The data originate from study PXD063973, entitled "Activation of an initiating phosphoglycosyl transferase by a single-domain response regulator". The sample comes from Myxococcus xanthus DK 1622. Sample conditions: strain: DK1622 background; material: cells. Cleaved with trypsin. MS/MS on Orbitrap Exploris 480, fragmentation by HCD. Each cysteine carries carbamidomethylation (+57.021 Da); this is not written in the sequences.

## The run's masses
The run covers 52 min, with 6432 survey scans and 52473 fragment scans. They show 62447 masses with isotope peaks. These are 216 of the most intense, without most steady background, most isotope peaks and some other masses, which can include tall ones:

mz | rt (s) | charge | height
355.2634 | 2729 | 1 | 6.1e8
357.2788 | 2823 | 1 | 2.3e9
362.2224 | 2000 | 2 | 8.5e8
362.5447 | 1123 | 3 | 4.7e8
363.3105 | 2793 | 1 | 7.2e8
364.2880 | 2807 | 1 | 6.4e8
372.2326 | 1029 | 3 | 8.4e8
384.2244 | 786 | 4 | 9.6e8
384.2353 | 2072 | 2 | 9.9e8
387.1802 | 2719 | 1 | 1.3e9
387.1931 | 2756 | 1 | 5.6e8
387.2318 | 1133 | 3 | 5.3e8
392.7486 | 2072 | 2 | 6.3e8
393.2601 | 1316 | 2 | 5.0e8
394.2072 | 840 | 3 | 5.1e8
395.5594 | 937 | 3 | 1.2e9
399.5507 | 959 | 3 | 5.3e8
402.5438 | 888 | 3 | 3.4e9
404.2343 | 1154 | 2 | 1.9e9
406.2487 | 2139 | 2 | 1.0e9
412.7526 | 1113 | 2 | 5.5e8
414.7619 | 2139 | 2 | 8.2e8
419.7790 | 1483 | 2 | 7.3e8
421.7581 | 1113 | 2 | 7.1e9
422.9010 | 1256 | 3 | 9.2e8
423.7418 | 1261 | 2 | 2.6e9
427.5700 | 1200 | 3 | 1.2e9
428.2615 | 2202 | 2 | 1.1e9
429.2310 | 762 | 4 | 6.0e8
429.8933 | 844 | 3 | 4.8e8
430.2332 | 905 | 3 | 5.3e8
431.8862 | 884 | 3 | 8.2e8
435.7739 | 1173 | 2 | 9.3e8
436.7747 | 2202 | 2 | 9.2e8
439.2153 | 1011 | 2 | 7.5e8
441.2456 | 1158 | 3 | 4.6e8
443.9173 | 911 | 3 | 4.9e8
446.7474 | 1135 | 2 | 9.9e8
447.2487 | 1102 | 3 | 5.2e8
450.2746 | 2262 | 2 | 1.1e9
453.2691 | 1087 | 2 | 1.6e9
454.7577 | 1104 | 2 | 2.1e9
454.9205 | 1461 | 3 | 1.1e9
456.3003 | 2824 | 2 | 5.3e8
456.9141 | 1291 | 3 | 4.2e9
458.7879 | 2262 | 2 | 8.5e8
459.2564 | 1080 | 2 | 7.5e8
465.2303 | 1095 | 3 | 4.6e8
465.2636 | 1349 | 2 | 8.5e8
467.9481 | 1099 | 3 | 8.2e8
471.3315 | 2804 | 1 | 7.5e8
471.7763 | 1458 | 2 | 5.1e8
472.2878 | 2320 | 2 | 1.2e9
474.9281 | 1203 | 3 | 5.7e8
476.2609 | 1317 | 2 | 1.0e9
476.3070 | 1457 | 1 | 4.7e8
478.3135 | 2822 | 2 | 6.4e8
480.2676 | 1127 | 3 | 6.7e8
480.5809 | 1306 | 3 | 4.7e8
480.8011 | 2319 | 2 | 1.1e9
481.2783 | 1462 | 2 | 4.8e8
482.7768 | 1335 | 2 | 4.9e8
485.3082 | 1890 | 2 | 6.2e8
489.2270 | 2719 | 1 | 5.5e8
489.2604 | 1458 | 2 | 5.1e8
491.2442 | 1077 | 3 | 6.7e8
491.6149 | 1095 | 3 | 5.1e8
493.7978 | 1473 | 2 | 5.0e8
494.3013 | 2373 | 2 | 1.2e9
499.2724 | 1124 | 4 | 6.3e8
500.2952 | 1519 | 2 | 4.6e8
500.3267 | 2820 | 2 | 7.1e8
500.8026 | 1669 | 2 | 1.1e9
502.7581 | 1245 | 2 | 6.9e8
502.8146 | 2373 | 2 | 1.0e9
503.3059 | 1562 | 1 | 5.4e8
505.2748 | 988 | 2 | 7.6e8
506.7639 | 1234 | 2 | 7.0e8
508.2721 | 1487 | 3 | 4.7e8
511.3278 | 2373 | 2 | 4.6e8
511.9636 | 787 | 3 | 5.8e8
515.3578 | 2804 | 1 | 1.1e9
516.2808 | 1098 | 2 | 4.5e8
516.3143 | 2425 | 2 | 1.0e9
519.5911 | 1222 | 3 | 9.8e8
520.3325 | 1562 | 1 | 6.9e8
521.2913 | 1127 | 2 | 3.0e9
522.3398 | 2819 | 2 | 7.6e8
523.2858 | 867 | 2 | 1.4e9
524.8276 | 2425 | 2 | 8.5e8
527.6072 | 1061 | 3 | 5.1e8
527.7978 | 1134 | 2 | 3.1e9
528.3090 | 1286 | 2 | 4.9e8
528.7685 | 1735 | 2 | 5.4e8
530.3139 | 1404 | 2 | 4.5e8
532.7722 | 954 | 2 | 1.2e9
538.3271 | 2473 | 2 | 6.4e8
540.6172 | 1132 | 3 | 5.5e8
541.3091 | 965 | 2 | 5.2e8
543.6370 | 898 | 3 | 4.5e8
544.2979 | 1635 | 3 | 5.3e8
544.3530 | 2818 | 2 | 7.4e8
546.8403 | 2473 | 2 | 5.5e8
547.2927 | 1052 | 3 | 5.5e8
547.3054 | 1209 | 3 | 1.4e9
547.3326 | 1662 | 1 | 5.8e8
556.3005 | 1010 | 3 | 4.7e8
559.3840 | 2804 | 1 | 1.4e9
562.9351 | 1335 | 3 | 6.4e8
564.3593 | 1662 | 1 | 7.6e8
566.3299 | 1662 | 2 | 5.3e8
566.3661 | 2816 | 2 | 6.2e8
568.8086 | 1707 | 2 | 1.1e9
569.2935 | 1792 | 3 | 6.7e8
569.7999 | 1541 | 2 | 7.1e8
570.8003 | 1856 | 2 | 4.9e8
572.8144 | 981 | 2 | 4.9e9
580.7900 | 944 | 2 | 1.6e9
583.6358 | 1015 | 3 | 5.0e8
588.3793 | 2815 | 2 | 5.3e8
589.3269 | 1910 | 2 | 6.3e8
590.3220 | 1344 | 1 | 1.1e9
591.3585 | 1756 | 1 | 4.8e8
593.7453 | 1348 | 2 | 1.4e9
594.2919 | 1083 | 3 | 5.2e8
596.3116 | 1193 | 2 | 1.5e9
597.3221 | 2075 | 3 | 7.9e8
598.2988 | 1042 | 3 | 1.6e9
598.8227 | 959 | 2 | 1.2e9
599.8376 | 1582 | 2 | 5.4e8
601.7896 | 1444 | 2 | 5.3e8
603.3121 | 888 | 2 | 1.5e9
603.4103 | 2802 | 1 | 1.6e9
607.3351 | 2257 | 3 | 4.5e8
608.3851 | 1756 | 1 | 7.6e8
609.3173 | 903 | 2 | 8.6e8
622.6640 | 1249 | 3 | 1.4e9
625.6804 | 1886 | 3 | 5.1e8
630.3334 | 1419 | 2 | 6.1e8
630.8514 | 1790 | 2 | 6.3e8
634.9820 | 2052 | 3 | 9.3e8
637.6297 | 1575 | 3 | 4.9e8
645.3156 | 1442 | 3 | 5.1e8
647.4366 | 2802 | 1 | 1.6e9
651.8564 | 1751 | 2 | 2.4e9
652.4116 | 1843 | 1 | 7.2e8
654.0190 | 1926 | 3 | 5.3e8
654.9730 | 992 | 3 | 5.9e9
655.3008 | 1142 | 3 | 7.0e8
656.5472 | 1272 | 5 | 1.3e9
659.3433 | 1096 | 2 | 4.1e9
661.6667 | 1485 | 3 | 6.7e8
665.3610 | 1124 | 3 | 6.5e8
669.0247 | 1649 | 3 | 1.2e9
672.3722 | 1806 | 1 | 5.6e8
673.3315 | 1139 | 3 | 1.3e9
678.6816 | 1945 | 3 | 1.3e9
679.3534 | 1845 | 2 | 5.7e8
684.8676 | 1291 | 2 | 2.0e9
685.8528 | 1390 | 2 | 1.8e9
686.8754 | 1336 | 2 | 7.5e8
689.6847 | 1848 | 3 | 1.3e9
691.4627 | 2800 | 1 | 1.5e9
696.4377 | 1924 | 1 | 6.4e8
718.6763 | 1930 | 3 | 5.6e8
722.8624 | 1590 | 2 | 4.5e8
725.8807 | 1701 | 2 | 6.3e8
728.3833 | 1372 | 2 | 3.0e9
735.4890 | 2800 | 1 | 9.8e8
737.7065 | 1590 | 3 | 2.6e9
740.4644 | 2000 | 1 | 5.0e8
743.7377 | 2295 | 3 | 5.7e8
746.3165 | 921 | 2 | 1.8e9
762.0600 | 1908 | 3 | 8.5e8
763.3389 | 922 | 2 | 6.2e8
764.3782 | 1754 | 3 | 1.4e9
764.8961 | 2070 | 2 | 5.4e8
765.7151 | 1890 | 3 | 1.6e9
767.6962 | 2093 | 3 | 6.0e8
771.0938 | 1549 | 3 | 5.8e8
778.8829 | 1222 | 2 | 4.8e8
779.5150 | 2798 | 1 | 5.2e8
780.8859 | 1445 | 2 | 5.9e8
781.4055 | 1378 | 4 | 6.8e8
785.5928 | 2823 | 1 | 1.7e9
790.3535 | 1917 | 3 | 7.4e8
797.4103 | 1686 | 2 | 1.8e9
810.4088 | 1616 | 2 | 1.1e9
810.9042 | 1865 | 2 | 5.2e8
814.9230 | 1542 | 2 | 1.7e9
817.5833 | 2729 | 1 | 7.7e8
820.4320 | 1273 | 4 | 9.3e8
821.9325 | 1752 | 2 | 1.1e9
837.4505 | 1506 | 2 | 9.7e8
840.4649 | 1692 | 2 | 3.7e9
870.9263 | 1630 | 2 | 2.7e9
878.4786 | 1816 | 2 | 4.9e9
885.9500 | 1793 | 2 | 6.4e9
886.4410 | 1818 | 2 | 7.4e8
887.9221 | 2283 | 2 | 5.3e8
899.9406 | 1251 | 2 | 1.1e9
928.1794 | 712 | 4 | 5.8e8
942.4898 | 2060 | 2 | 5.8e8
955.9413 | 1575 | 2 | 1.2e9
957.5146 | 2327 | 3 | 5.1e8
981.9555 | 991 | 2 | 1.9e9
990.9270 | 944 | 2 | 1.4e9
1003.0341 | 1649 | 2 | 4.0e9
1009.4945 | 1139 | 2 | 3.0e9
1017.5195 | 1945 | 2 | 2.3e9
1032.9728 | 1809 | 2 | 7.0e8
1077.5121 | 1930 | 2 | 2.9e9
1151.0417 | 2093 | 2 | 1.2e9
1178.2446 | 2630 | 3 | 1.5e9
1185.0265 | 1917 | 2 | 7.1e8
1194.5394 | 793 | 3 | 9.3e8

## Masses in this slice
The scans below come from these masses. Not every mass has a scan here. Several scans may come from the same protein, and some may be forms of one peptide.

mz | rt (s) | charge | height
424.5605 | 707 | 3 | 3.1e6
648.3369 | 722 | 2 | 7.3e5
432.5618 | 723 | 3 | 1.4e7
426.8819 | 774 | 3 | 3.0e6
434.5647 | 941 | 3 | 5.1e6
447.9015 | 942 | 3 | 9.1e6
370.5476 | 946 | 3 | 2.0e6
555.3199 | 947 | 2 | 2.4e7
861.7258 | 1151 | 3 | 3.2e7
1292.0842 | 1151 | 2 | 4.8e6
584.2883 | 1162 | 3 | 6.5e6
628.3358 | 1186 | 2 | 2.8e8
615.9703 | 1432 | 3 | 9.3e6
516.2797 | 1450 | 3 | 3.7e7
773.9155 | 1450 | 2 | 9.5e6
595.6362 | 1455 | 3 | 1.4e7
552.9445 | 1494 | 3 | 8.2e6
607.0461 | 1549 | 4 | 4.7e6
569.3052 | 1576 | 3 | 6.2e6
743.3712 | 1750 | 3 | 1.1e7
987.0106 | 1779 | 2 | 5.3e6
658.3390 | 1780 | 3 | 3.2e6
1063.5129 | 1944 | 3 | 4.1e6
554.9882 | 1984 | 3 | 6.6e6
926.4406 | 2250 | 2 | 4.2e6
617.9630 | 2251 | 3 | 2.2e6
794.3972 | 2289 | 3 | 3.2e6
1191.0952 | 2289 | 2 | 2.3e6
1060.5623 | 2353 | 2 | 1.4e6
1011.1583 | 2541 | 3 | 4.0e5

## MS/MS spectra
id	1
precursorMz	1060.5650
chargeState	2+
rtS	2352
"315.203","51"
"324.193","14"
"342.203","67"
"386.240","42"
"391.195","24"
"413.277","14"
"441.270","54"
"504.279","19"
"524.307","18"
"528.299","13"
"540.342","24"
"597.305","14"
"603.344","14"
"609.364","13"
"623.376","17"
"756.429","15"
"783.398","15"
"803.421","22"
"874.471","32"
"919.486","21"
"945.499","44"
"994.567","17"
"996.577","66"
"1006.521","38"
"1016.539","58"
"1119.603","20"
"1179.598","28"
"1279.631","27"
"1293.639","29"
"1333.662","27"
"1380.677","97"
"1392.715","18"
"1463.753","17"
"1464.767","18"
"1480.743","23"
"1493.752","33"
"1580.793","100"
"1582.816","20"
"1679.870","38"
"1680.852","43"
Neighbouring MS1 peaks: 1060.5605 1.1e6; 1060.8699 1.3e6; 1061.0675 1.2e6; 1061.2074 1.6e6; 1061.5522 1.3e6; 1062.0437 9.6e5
Likeliest peptide: ELVVVSLSNYAAAAEVLSER
How sure: secure
Assigned peaks: 324.193 is b3-H2O; 342.203 is b3; 391.195 is y3; 413.277 is a4; 441.270 is b4; 504.279 is y4; 540.342 is b5; 603.344 is y5; 609.364 is b6-H2O; 803.421 is y7; 874.471 is y8; 945.499 is y9; 1016.539 is y10; 1179.598 is y11; 1293.639 is y12; 1380.677 is y13; 1493.752 is y14; 1580.793 is y15; 1679.870 is y16

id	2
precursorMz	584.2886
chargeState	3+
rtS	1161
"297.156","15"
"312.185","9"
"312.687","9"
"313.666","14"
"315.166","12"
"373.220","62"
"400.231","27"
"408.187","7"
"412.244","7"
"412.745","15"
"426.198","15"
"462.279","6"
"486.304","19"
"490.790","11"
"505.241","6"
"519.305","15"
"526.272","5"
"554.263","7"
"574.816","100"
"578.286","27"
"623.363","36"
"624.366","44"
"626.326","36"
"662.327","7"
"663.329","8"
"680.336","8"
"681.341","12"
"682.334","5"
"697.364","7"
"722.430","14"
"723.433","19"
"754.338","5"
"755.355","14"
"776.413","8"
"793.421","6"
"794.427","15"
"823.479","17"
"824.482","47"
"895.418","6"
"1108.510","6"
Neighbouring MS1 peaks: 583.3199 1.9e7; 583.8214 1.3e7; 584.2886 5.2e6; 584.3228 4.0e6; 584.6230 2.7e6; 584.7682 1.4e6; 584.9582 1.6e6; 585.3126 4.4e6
Likeliest peptide: QLDEREPWAPEPGAR
How sure: probable
Assigned peaks: 313.666 is y6++; 400.231 is y4; 426.198 is b7-NH3++; 554.263 is b9-H2O++; 578.286 is precursor-H2O+++; 626.326 is y6; 680.336 is y7-NH3; 697.364 is y7; 754.338 is b6-NH3; 755.355 is y13++; 1108.510 is b9-NH3

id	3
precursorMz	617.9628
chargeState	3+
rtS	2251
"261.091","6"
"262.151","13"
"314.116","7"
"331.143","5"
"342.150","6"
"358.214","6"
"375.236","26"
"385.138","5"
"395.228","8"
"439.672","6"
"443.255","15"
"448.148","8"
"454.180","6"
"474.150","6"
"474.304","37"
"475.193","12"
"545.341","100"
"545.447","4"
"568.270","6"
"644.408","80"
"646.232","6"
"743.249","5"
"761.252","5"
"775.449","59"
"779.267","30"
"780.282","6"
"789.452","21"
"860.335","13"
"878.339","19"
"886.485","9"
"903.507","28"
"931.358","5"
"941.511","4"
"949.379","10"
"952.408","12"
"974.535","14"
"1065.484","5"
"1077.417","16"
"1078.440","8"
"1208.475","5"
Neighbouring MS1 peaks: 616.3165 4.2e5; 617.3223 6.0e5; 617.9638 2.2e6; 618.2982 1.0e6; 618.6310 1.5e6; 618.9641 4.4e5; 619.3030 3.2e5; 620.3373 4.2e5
Likeliest peptide: EMACATDVAQMVAVLSR
How sure: secure
Assigned peaks: 261.091 is b2; 262.151 is y2; 314.116 is b3-H2O; 331.143 is int AQM; 375.236 is y3; 443.255 is y8-H2O++; 448.148 is int CATD; 474.150 is b4-H2O; 474.304 is y4; 545.341 is y5; 644.408 is y6; 646.232 is b6-H2O; 775.449 is y7; 779.267 is b7; 860.335 is b8-H2O; 878.339 is b8; 886.485 is y8-NH3; 903.507 is y8; 931.358 is b9-H2O; 949.379 is b9; 1208.475 is b11

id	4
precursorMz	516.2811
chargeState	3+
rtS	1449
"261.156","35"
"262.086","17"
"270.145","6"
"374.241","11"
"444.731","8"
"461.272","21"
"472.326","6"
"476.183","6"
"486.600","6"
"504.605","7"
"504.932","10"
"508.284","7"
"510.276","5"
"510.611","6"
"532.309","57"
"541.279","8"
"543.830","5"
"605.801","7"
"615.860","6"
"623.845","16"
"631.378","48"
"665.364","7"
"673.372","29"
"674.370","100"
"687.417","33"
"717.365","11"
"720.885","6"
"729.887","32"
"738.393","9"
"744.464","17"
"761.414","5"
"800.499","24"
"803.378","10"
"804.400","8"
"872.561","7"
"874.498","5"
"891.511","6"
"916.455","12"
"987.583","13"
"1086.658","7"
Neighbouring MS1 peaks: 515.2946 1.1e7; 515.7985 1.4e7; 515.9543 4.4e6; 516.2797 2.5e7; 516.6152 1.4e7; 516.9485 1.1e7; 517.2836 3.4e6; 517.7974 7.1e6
Likeliest peptide: AQTCVDKIVASIGGK
How sure: secure
Assigned peaks: 261.156 is y3; 262.086 is int TC; 374.241 is y4; 461.272 is y5; 476.183 is int TCVD; 510.276 is precursor-H2O+++; 510.611 is precursor-NH3+++; 532.309 is y6; 543.830 is y11++; 623.845 is y12++; 631.378 is y7; 665.364 is y13-H2O++; 674.370 is y13++; 729.887 is y14-NH3++; 738.393 is y14++; 744.464 is y8; 803.378 is b7; 872.561 is y9; 916.455 is b8; 987.583 is y10; 1086.658 is y11

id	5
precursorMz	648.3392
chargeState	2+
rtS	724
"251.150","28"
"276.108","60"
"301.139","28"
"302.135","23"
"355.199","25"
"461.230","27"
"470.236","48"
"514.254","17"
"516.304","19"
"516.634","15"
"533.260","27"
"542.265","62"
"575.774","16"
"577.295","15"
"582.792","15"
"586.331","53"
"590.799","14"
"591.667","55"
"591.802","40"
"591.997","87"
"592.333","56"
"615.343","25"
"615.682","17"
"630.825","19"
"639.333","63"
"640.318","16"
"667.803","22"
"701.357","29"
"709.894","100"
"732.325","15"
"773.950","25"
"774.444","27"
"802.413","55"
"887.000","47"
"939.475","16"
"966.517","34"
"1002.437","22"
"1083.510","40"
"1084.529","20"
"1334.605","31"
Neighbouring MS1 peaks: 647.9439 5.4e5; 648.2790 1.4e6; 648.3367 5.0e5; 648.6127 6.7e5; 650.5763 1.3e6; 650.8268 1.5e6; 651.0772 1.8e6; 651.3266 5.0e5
Likeliest peptide: LVGSHTDSPNLR
How sure: secure
Assigned peaks: 461.230 is y8-H2O++; 470.236 is y8++; 533.260 is y10-H2O++; 542.265 is y10++; 582.792 is y11-H2O++; 586.331 is y5; 591.802 is y11++; 639.333 is precursor-H2O++; 701.357 is y6; 802.413 is y7; 939.475 is y8; 1083.510 is y10

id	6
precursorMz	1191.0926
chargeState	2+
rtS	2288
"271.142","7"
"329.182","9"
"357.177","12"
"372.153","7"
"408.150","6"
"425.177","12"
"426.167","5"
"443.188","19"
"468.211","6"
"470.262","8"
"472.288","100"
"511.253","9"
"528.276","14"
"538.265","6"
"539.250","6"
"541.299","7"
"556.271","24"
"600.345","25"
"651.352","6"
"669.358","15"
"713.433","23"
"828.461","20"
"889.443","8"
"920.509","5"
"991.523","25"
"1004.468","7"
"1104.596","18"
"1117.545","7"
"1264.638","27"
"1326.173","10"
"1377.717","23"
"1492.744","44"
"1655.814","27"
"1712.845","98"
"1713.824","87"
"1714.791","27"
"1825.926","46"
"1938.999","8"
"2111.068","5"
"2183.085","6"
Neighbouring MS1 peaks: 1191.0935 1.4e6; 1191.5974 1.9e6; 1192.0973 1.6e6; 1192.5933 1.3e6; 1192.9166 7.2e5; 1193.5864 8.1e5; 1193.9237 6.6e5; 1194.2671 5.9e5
Likeliest peptide: AQAGDILGYDLCLYDLQPSIR
How sure: secure
Assigned peaks: 271.142 is b3; 357.177 is int DLQ; 372.153 is int QAGD; 425.177 is b5-H2O; 426.167 is b5-NH3; 443.188 is b5; 472.288 is y4; 528.276 is a6; 538.265 is b6-H2O; 539.250 is b6-NH3; 556.271 is b6; 600.345 is y5; 651.352 is b7-H2O; 669.358 is b7; 713.433 is y6; 828.461 is y7; 889.443 is b9; 991.523 is y8; 1004.468 is b10; 1104.596 is y9; 1117.545 is b11; 1264.638 is y10; 1377.717 is y11; 1492.744 is y12; 1655.814 is y13; 1712.845 is y14; 1825.926 is y15; 1938.999 is y16; 2111.068 is y18

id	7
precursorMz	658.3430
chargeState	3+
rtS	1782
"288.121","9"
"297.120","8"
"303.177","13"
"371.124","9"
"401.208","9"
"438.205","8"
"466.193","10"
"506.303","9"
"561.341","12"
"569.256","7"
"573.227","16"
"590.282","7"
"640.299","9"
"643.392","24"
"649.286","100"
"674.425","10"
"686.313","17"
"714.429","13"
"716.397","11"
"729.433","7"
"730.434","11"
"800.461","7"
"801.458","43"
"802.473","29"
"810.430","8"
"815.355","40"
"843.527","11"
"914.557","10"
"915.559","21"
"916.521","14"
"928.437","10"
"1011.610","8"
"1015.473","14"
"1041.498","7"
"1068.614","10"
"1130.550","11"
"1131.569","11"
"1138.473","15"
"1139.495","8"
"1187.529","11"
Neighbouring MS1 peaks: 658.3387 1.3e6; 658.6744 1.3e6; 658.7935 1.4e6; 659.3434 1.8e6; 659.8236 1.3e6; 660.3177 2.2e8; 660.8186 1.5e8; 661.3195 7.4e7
Likeliest peptide: TDLGCGSTIGPISAGQLGIR
How sure: probable
Assigned peaks: 506.303 is y10++; 643.392 is y6; 714.429 is y7; 801.458 is y8; 914.557 is y9; 1011.610 is y10; 1068.614 is y11

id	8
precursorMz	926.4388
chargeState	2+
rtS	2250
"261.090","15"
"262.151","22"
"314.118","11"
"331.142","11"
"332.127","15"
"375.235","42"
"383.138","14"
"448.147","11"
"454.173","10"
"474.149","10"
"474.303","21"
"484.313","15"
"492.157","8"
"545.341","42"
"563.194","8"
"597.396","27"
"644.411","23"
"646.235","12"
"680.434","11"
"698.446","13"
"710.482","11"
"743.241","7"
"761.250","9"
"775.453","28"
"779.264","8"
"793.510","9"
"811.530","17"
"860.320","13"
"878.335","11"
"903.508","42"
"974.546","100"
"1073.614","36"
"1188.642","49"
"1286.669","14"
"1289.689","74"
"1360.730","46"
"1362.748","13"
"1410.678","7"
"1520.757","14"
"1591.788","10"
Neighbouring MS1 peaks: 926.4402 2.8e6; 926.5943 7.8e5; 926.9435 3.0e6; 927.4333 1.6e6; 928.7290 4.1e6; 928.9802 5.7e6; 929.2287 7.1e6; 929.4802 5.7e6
The same neutral mass as scan 3, at another charge and at about the same time. Recurring here: that scan's b8, y2, y3, y4, y5, y6, y7 and y8.
Likeliest peptide: EMACATDVAQMVAVLSR
How sure: secure
Assigned peaks: 261.090 is b2; 262.151 is y2; 314.118 is b3-H2O; 331.142 is int AQM; 332.127 is b3; 375.235 is y3; 448.147 is int CATD; 474.149 is b4-H2O; 474.303 is y4; 492.157 is b4; 545.341 is y5; 563.194 is b5; 644.411 is y6; 646.235 is b6-H2O; 775.453 is y7; 779.264 is b7; 860.320 is b8-H2O; 878.335 is b8; 903.508 is y8; 974.546 is y9; 1073.614 is y10; 1188.642 is y11; 1289.689 is y12; 1360.730 is y13; 1520.757 is y14; 1591.788 is y15

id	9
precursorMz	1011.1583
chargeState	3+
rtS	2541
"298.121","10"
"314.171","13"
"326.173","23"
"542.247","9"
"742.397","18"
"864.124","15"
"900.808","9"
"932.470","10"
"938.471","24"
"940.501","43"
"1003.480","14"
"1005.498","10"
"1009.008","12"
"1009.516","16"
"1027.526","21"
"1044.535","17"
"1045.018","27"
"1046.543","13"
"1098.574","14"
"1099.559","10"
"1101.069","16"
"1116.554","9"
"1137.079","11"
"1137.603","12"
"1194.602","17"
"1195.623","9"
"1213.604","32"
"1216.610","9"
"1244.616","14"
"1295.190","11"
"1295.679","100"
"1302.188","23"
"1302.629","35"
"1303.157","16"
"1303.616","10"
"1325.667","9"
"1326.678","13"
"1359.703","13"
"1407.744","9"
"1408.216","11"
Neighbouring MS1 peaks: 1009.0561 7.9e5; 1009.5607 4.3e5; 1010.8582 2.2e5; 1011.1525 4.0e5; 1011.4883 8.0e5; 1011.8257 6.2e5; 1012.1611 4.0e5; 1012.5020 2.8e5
Likeliest peptide: MSPIDTDALAGDLLEYIDASPTPYHAVR
How sure: probable
Assigned peaks: 298.121 is b3-H2O; 326.173 is int PID; 542.247 is int PIDTD; 742.397 is y6; 938.471 is y26+++; 940.501 is y8; 1005.498 is precursor-NH3+++; 1009.008 is y18++; 1009.516 is y9-H2O; 1027.526 is y9; 1044.535 is y19++; 1098.574 is y10; 1101.069 is y20++; 1213.604 is y11; 1244.616 is y23++; 1326.678 is y12

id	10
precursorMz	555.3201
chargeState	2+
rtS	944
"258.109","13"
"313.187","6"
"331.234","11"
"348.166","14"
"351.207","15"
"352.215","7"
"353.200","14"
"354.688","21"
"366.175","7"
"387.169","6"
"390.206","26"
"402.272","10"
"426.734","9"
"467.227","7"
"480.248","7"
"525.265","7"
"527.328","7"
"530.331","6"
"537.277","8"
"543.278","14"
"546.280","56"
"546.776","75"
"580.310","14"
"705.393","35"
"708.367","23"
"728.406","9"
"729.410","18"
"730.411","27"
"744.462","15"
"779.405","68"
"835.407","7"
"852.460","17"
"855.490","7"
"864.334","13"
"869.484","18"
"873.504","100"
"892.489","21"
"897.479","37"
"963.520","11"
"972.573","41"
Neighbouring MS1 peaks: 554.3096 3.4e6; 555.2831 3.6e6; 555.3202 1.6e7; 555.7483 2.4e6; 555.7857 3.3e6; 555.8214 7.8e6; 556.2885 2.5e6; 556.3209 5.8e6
Likeliest peptide: HVETLQAIAK
How sure: secure
Assigned peaks: 313.187 is int LQA; 331.234 is y3; 348.166 is b3-H2O; 354.688 is b6++; 366.175 is b3; 390.206 is b7++; 402.272 is y4; 467.227 is b4; 530.331 is y5; 580.310 is b5; 708.367 is b6; 744.462 is y7; 779.405 is b7; 855.490 is y8-H2O; 873.504 is y8; 892.489 is b8; 963.520 is b9; 972.573 is y9

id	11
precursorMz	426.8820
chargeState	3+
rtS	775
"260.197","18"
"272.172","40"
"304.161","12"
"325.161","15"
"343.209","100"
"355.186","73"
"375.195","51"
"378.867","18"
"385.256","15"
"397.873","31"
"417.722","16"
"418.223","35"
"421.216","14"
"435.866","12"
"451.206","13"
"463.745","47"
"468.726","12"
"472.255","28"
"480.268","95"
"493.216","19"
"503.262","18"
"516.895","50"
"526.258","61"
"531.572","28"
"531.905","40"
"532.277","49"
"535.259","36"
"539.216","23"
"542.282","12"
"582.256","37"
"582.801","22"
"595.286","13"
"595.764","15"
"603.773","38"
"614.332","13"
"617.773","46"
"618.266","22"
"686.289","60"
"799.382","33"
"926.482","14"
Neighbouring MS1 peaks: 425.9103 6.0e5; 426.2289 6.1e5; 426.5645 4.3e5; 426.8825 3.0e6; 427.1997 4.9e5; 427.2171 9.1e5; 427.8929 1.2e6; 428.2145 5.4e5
Likeliest peptide: SGAHGEFLHAPR
How sure: secure
Assigned peaks: 272.172 is y2; 343.209 is y3; 355.186 is y9+++; 378.867 is y10+++; 397.873 is y11+++; 463.745 is y8++; 468.726 is b9++; 480.268 is y4; 532.277 is y9++; 539.216 is b6; 686.289 is b7; 799.382 is b8; 926.482 is y8

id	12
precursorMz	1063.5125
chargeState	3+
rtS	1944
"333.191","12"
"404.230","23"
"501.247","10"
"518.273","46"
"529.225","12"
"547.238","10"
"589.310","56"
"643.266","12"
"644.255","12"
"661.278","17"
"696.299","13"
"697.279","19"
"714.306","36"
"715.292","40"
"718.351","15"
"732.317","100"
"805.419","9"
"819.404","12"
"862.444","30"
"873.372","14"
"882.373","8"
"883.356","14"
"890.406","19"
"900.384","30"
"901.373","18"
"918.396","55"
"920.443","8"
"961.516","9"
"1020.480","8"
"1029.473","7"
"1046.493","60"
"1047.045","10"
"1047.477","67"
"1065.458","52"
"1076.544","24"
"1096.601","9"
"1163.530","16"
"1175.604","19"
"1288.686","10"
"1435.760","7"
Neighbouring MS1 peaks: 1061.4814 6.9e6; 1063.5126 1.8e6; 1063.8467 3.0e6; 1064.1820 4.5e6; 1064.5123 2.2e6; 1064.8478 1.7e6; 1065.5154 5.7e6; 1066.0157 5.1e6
Likeliest peptide: TEEGGTNKFQAPSGDAYFLVDVGAVQTAGMK
How sure: probable
Assigned peaks: 805.419 is y8; 862.444 is y9; 961.516 is y10; 1076.544 is y11; 1163.530 is b11; 1175.604 is y12; 1288.686 is y13; 1435.760 is y14

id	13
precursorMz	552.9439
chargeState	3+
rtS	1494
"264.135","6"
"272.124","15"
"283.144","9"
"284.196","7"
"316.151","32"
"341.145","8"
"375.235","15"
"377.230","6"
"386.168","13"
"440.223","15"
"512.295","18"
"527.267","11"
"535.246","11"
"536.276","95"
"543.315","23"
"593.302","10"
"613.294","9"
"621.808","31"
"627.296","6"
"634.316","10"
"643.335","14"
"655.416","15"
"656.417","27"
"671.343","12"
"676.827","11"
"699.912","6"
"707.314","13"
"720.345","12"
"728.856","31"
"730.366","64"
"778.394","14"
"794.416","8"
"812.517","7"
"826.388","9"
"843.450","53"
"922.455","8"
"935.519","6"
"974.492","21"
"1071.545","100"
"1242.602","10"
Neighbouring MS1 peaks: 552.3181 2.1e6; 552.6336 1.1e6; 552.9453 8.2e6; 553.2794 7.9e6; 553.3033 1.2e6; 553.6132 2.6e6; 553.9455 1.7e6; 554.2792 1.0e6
Likeliest peptide: TVDVGNPMLSMHSIR
How sure: secure
Assigned peaks: 272.124 is int DVG; 316.151 is b3; 375.235 is y3; 386.168 is int DVGN; 512.295 is y4; 527.267 is y9-H2O++; 536.276 is y9++; 593.302 is y10++; 613.294 is y11-NH3++; 621.808 is y11++; 643.335 is y5; 671.343 is y12++; 720.345 is y13-NH3++; 728.856 is y13++; 730.366 is y6; 778.394 is y14++; 843.450 is y7; 974.492 is y8; 1071.545 is y9; 1242.602 is y11

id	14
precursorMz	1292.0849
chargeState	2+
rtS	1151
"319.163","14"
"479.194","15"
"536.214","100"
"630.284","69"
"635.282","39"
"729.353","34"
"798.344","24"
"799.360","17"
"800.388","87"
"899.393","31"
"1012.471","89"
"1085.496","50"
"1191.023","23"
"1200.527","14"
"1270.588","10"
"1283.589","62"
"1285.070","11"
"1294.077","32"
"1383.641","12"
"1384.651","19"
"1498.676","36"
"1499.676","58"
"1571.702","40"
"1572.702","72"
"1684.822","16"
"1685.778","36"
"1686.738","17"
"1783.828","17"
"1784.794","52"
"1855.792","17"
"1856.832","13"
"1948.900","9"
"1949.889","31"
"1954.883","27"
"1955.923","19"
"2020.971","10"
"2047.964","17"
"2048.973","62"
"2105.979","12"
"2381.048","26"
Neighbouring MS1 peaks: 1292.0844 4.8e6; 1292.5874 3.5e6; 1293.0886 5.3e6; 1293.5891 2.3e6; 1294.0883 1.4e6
Likeliest peptide: RQETDVAPDGSGAVDSVTYVGCDGK
How sure: secure
Assigned peaks: 319.163 is y3; 479.194 is y4; 536.214 is y5; 630.284 is b5; 635.282 is y6; 729.353 is b6; 798.344 is y7; 800.388 is b7; 899.393 is y8; 1012.471 is b9; 1085.496 is y10; 1200.527 is y11; 1283.589 is precursor-NH3++; 1383.641 is b14; 1384.651 is b14 iso1; 1498.676 is b15; 1499.676 is b15 iso1; 1571.702 is y16; 1572.702 is y16 iso1; 1686.738 is y17; 1948.900 is b19; 2047.964 is b20

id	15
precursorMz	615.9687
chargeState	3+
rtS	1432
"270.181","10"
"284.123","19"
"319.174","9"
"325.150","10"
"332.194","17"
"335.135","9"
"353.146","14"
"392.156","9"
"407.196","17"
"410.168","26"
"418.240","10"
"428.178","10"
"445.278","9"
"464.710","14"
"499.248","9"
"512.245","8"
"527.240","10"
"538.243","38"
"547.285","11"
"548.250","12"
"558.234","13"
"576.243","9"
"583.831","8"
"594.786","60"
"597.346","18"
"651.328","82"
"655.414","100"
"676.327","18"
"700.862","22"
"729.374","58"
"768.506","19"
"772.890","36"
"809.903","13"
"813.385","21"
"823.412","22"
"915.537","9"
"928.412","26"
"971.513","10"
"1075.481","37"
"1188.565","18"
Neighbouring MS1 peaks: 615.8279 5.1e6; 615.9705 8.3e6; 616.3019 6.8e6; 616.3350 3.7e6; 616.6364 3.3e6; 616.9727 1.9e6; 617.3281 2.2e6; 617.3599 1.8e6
Likeliest peptide: EATSGVILFDHEEVGSR
How sure: secure
Assigned peaks: 270.181 is int GVI; 284.123 is b3-H2O; 319.174 is y3; 407.196 is y7++; 418.240 is y4; 428.178 is b5-H2O; 464.710 is y8++; 538.243 is y9++; 547.285 is y5; 594.786 is y10++; 651.328 is y11++; 676.327 is y6; 700.862 is y12++; 729.374 is y13++; 772.890 is y14++; 813.385 is y7; 823.412 is y15++; 928.412 is y8; 1075.481 is y9; 1188.565 is y10

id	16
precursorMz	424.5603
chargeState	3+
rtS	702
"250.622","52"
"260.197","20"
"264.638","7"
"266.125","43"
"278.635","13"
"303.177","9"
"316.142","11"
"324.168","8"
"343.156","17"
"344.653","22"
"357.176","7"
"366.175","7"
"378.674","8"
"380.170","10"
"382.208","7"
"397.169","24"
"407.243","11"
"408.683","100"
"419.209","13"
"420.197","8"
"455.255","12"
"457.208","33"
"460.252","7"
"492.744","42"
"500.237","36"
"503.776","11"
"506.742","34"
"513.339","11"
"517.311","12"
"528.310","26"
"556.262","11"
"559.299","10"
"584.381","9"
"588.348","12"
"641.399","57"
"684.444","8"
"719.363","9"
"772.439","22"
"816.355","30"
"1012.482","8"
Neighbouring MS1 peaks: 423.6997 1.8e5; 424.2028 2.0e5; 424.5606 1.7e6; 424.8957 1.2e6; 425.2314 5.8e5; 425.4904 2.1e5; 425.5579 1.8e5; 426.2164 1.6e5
Likeliest peptide: HQPHMGAGPVIK
How sure: secure
Assigned peaks: 250.622 is b4++; 260.197 is y2; 266.125 is b2; 316.142 is b5++; 344.653 is b6++; 380.170 is b7++; 397.169 is int HMGA; 408.683 is b8++; 455.255 is y9++; 457.208 is b9++; 500.237 is b4; 503.776 is y10++; 506.742 is b10++; 513.339 is y5; 559.299 is y11-NH3++; 584.381 is y6; 641.399 is y7; 772.439 is y8; 816.355 is b8; 1012.482 is b10
Apparently also in the isolation window: RFDHEATLAGR, 3+, precursor 424.89. Ions: 303.177 is y3; 517.311 is y5; 556.262 is b4; 588.348 is y6

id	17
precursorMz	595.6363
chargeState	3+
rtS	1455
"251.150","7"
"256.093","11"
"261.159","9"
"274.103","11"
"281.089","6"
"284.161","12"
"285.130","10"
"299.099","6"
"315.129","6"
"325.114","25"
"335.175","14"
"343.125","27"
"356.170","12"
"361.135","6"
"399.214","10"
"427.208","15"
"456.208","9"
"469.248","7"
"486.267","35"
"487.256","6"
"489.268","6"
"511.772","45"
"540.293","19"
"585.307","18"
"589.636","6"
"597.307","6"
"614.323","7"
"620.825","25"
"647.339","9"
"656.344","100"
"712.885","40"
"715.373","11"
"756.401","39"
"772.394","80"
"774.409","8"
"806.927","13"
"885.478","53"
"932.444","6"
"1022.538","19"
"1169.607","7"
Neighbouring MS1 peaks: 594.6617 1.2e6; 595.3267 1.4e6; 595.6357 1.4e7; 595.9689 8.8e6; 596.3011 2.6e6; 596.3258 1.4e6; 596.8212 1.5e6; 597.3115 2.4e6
Likeliest peptide: GDTSIAAFHLGTQPVDR
How sure: secure
Assigned peaks: 251.150 is int HL; 256.093 is b3-H2O; 274.103 is b3; 343.125 is b4-H2O; 356.170 is int AFH; 361.135 is b4; 427.208 is int AAFH; 456.208 is b5-H2O; 486.267 is y4; 511.772 is y9++; 585.307 is y10++; 589.636 is precursor-H2O+++; 614.323 is y5; 620.825 is y11++; 647.339 is y12-H2O++; 656.344 is y12++; 712.885 is y13++; 715.373 is y6; 756.401 is y14++; 772.394 is y7; 806.927 is y15++; 885.478 is y8; 1022.538 is y9; 1169.607 is y10

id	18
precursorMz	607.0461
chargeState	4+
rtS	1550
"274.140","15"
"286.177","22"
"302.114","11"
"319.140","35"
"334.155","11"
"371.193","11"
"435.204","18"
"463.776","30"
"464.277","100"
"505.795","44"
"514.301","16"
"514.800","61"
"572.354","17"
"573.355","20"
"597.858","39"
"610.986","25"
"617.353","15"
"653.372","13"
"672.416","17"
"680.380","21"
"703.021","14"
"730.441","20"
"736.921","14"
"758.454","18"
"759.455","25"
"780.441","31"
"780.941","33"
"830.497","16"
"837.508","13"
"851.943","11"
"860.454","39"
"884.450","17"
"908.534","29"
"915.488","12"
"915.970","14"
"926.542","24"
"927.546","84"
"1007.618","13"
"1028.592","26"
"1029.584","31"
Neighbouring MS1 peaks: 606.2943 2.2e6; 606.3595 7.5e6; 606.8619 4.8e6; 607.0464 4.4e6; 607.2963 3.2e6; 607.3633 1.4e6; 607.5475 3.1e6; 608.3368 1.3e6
Likeliest peptide: NGFSGDQCSLNTHVAAIEHIVR
How sure: probable
Assigned peaks: 302.114 is b3-NH3; 319.140 is b3; 653.372 is y5; 680.380 is y12++; 703.021 is y19+++; 736.921 is y13++; 780.441 is y14++; 780.941 is y14++ iso1; 837.508 is y7; 851.943 is y15-NH3++; 860.454 is y15++; 908.534 is y8; 915.488 is y16-H2O++; 915.970 is y16-NH3++; 1007.618 is y9

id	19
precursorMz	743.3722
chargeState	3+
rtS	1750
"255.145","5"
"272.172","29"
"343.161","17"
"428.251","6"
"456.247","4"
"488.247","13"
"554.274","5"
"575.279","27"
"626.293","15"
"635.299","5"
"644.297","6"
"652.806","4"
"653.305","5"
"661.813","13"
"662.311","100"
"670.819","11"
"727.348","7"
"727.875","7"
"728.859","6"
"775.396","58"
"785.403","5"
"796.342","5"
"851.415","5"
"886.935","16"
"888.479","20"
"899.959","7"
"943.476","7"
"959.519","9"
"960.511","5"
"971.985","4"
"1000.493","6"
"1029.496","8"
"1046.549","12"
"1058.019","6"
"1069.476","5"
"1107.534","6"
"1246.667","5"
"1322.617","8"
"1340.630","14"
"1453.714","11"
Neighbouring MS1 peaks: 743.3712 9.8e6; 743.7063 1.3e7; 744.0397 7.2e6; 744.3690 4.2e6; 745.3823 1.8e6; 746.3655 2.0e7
Likeliest peptide: LDNLASCHASLSALLSSSEPR
How sure: secure
Assigned peaks: 255.145 is y2-NH3; 272.172 is y2; 343.161 is b3; 428.251 is a4; 456.247 is b4; 488.247 is y4; 575.279 is y5; 626.293 is b12-H2O++; 635.299 is b12++; 644.297 is y6-H2O; 661.813 is b13-H2O++; 662.311 is y6; 670.819 is b13++; 775.396 is y7; 851.415 is y16++; 886.935 is y17++; 888.479 is y8; 943.476 is y18++; 959.519 is y9; 1000.493 is y19++; 1046.549 is y10; 1058.019 is y20++; 1069.476 is b10; 1246.667 is y12; 1322.617 is b13-H2O; 1340.630 is b13; 1453.714 is b14

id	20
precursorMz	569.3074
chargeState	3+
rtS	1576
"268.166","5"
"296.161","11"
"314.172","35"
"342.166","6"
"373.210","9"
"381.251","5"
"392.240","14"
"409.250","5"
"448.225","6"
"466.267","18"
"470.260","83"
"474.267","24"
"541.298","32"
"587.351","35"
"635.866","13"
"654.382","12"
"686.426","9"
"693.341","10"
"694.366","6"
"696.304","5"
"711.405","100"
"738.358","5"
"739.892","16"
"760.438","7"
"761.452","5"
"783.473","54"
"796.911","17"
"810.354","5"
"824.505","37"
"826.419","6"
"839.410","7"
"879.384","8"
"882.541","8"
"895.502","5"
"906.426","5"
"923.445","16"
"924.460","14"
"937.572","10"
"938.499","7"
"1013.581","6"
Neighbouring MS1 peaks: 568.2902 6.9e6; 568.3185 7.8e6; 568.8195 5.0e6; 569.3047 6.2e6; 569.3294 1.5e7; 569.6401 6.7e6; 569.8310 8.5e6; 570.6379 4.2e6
Likeliest peptide: LNAQEHMVPVLGLER
How sure: secure
Assigned peaks: 392.240 is y7++; 474.267 is y4; 587.351 is y5; 686.426 is y6; 739.892 is y13++; 783.473 is y7; 796.911 is y14++; 882.541 is y8; 923.445 is b8; 1013.581 is y9

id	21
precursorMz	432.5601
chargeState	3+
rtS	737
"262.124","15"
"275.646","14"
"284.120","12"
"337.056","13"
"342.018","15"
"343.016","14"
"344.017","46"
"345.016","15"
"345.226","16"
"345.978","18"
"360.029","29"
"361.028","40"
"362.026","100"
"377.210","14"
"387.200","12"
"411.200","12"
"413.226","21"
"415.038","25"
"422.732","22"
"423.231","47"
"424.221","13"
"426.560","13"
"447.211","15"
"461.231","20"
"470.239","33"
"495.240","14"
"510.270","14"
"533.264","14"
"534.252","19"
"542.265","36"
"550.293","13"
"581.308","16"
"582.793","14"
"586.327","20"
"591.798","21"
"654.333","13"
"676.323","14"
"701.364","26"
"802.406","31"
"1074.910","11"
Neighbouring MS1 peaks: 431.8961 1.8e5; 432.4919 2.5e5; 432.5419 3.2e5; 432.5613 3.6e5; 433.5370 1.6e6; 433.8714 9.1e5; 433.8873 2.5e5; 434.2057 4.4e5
Same neutral mass as scan 5, in a different charge state and at about the same time. Shared peaks include that scan's y5, y6, y7, y8++, y10++ and y11++.
Likeliest peptide: LVGSHTDSPNLR
How sure: secure
Assigned peaks: 426.560 is precursor-H2O+++; 461.231 is y8-H2O++; 470.239 is y8++; 533.264 is y10-H2O++; 542.265 is y10++; 582.793 is y11-H2O++; 586.327 is y5; 591.798 is y11++; 701.364 is y6; 802.406 is y7

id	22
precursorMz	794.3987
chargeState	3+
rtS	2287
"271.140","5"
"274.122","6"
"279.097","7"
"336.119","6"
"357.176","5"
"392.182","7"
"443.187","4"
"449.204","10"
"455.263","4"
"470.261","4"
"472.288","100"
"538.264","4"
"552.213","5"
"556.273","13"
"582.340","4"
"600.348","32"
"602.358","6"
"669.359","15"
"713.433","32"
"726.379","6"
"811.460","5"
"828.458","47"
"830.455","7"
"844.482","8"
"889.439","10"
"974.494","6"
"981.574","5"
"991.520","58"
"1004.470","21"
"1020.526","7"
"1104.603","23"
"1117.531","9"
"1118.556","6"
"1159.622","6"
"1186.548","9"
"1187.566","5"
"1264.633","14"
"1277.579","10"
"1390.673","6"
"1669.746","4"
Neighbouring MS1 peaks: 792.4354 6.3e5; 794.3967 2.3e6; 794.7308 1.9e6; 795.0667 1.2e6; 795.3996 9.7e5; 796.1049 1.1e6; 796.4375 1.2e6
The same neutral mass as scan 6, in a different charge state and at about the same time. Recurring here: scan 6's b10, y4, y5, y6, y7, y8, y9 and y10.
Likeliest peptide: AQAGDILGYDLCLYDLQPSIR
How sure: secure
Assigned peaks: 271.140 is b3; 274.122 is int LC; 279.097 is int YD; 336.119 is int GYD; 357.176 is int DLQ; 392.182 is int YDL; 443.187 is b5; 449.204 is int LGYD; 455.263 is y4-NH3; 472.288 is y4; 538.264 is b6-H2O; 552.213 is int YDLC; 556.273 is b6; 582.340 is y5-H2O; 600.348 is y5; 669.359 is b7; 713.433 is y6; 726.379 is b8; 828.458 is y7; 889.439 is b9; 974.494 is y8-NH3; 991.520 is y8; 1004.470 is b10; 1104.603 is y9; 1264.633 is y10; 1277.579 is b12; 1390.673 is b13

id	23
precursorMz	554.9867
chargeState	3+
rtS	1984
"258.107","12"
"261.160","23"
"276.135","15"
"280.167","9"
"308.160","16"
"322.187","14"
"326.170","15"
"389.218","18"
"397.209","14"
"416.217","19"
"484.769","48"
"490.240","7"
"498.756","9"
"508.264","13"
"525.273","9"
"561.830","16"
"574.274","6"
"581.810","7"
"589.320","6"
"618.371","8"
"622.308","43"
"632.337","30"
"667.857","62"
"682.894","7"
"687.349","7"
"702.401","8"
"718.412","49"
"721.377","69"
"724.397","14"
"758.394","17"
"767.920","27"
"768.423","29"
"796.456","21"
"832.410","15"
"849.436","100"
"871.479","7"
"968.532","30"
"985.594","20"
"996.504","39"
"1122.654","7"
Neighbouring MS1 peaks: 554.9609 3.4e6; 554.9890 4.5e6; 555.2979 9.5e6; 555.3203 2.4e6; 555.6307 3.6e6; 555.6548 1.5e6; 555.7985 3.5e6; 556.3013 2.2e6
Likeliest peptide: AGVAELHGLLLEELAK
How sure: secure
Assigned peaks: 561.830 is y10++; 589.320 is y5; 618.371 is y11++; 682.894 is y12++; 702.401 is y6; 718.412 is y13++; 796.456 is y15++; 985.594 is y9; 1122.654 is y10
Apparently also in the isolation window: IFQVNWFR, 2+, precursor 555.30. Ions: 261.160 is b2; 322.187 is y2; 389.218 is b3; 508.264 is y3; 622.308 is y4; 721.377 is y5; 849.436 is y6; 996.504 is y7

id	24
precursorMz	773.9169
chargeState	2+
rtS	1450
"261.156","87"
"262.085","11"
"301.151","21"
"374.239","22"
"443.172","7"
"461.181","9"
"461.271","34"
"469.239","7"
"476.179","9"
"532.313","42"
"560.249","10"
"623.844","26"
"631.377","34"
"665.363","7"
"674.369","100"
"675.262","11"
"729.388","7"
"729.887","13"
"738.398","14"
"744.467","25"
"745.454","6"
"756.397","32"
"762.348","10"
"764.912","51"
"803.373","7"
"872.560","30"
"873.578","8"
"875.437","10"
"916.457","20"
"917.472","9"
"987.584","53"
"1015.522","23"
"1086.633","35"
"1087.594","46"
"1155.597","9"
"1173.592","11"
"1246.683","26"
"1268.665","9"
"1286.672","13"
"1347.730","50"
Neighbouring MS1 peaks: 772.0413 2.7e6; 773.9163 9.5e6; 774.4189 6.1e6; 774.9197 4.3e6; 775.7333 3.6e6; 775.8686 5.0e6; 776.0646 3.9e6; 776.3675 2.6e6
The same neutral mass as scan 4, in a different charge state and at about the same time. Recurring here: that scan's y6, y7, y8, y9, y10, y12++, y13++ and y14++.
Likeliest peptide: AQTCVDKIVASIGGK
How sure: secure
Assigned peaks: 261.156 is y3; 262.085 is int TC; 301.151 is b3; 374.239 is y4; 443.172 is b4-H2O; 461.181 is b4; 461.271 is y5; 476.179 is int TCVD; 532.313 is y6; 560.249 is b5; 623.844 is y12++; 631.377 is y7; 665.363 is y13-H2O++; 674.369 is y13++; 729.388 is y14-H2O++; 729.887 is y14-NH3++; 738.398 is y14++; 744.467 is y8; 764.912 is precursor-H2O++; 803.373 is b7; 872.560 is y9; 916.457 is b8; 987.584 is y10; 1015.522 is b9; 1173.592 is b11; 1246.683 is y12; 1268.665 is b12-H2O; 1286.672 is b12; 1347.730 is y13

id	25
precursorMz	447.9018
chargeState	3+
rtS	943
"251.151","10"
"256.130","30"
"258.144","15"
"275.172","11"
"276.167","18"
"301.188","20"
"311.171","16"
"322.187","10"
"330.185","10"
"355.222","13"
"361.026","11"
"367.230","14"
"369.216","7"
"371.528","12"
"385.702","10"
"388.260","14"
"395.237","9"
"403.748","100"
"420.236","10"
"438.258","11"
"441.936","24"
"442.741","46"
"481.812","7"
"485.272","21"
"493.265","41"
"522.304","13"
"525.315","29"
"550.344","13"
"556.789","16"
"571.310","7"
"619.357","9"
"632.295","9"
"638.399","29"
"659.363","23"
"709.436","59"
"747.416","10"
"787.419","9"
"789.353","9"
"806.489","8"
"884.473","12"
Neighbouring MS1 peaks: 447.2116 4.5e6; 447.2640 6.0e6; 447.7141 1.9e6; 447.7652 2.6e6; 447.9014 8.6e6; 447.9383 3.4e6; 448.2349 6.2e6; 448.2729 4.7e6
Likeliest peptide: EAGVTPQHFVTR
How sure: secure
Assigned peaks: 258.144 is int GVT; 276.167 is y2; 330.185 is y5++; 385.702 is y6-NH3++; 442.741 is y7++; 493.265 is y8++; 522.304 is y4; 571.310 is y10++; 659.363 is y5; 787.419 is y6; 884.473 is y7

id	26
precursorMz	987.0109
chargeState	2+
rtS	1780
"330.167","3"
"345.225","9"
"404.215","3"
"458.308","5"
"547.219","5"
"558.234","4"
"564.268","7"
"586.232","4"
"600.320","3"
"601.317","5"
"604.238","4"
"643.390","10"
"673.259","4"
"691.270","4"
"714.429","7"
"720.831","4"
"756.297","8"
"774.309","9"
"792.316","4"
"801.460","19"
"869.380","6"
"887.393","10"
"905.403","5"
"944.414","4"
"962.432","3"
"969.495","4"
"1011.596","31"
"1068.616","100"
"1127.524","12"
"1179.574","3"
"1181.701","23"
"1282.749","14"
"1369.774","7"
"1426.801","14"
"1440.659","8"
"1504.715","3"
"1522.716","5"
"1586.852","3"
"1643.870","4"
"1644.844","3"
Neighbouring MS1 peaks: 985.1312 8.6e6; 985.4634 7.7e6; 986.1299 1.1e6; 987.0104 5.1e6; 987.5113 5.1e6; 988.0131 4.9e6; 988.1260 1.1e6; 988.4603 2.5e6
The same neutral mass as scan 7, in a different charge state and at about the same time. Recurring here: that scan's y6, y7, y8, y10 and y11.
Likeliest peptide: TDLGCGSTIGPISAGQLGIR
How sure: secure
Assigned peaks: 330.167 is b3; 345.225 is y3; 458.308 is y4; 547.219 is b5; 586.232 is b6-H2O; 604.238 is b6; 643.390 is y6; 673.259 is b7-H2O; 691.270 is b7; 714.429 is y7; 774.309 is b8-H2O; 792.316 is b8; 801.460 is y8; 887.393 is b9-H2O; 905.403 is b9; 944.414 is b10-H2O; 962.432 is b10; 1011.596 is y10; 1068.616 is y11; 1181.701 is y12; 1282.749 is y13; 1369.774 is y14; 1426.801 is y15; 1643.870 is y17

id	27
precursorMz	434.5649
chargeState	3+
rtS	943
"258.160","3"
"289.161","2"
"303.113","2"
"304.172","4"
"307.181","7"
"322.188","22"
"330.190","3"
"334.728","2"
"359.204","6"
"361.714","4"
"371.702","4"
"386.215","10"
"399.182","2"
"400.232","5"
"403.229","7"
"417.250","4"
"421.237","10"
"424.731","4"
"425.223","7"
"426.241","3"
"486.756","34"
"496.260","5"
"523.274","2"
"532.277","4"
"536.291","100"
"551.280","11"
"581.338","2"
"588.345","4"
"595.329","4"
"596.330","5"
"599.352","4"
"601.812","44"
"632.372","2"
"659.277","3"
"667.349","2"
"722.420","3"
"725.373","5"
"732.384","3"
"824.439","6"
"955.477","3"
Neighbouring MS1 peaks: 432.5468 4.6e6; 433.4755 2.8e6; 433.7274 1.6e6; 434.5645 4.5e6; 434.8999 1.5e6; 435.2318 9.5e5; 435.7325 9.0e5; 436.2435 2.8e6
Likeliest peptide: VMVMVEGRPQR
How sure: secure
Assigned peaks: 307.181 is y5++; 371.702 is y6++; 400.232 is y3; 421.237 is y7++; 486.756 is y8++; 536.291 is y9++; 596.330 is y5-NH3; 601.812 is y10++; 725.373 is y6-NH3; 824.439 is y7-NH3; 955.477 is y8-NH3

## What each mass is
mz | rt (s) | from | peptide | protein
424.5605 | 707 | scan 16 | HQPHMGAGPVIK | M18 family aminopeptidase (Q1D9S1)
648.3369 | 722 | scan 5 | LVGSHTDSPNLR | M18 family aminopeptidase (Q1D9S1)
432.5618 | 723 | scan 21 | LVGSHTDSPNLR | M18 family aminopeptidase (Q1D9S1)
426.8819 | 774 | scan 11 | SGAHGEFLHAPR | M18 family aminopeptidase (Q1D9S1)
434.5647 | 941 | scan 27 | VMVMVEGRPQR | M18 family aminopeptidase (Q1D9S1)
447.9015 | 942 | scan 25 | EAGVTPQHFVTR | M18 family aminopeptidase (Q1D9S1)
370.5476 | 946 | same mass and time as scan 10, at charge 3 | HVETLQAIAK | NADP oxidoreductase, coenzyme F420-dependent (Q1DAE6)
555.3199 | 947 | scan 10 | HVETLQAIAK | NADP oxidoreductase, coenzyme F420-dependent (Q1DAE6)
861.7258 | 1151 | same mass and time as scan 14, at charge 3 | RQETDVAPDGSGAVDSVTYVGCDGK | Lipoprotein (Q1D463)
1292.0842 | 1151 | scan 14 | RQETDVAPDGSGAVDSVTYVGCDGK | Lipoprotein (Q1D463)
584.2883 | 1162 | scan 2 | QLDEREPWAPEPGAR | M18 family aminopeptidase (Q1D9S1)
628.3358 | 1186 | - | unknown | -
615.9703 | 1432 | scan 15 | EATSGVILFDHEEVGSR | M18 family aminopeptidase (Q1D9S1)
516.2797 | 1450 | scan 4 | AQTCVDKIVASIGGK | Lipoprotein (Q1D463)
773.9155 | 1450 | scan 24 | AQTCVDKIVASIGGK | Lipoprotein (Q1D463)
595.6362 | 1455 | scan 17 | GDTSIAAFHLGTQPVDR | M18 family aminopeptidase (Q1D9S1)
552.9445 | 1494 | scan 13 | TVDVGNPMLSMHSIR | M18 family aminopeptidase (Q1D9S1)
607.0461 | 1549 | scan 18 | NGFSGDQCSLNTHVAAIEHIVR | NADP oxidoreductase, coenzyme F420-dependent (Q1DAE6)
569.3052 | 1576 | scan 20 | LNAQEHMVPVLGLER | M18 family aminopeptidase (Q1D9S1)
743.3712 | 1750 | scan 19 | LDNLASCHASLSALLSSSEPR | M18 family aminopeptidase (Q1D9S1)
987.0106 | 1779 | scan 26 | TDLGCGSTIGPISAGQLGIR | M18 family aminopeptidase (Q1D9S1)
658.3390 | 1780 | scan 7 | TDLGCGSTIGPISAGQLGIR | M18 family aminopeptidase (Q1D9S1)
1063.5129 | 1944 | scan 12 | TEEGGTNKFQAPSGDAYFLVDVGAVQTAGMK | Lipoprotein (Q1D463)
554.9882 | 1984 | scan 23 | AGVAELHGLLLEELAK | M18 family aminopeptidase (Q1D9S1)
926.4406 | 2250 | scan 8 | EMACATDVAQMVAVLSR | M18 family aminopeptidase (Q1D9S1)
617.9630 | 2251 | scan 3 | EMACATDVAQMVAVLSR | M18 family aminopeptidase (Q1D9S1)
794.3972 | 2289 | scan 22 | AQAGDILGYDLCLYDLQPSIR | M18 family aminopeptidase (Q1D9S1)
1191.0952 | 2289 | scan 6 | AQAGDILGYDLCLYDLQPSIR | M18 family aminopeptidase (Q1D9S1)
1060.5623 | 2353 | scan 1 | ELVVVSLSNYAAAAEVLSER | NADP oxidoreductase, coenzyme F420-dependent (Q1DAE6)
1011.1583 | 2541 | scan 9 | MSPIDTDALAGDLLEYIDASPTPYHAVR | M18 family aminopeptidase (Q1D9S1)

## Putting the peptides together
- Scans 1, 10 and 18: 3 peptides of NADP oxidoreductase, coenzyme F420-dependent (MXAN_2154, Q1DAE6). These scans cover residues 65-84, 151-160 and 232-253 of its 295 residues.
- Scans 2, 3, 5, 6, 7, 8, 9, 11, 13, 15, 16, 17, 19, 20, 21, 22, 23, 25, 26 and 27: 16 peptides of M18 family aminopeptidase (MXAN_2382, Q1D9S1). These scans cover residues 14-41, 54-68, 74-90, 95-106, 145-155, 185-215, 220-290, 349-360 and 383-446 of its 450 residues.
- Scans 4, 12, 14 and 24: 3 peptides of Lipoprotein (MXAN_4387, Q1D463). These scans cover residues 39-84 and 99-123 of its 159 residues.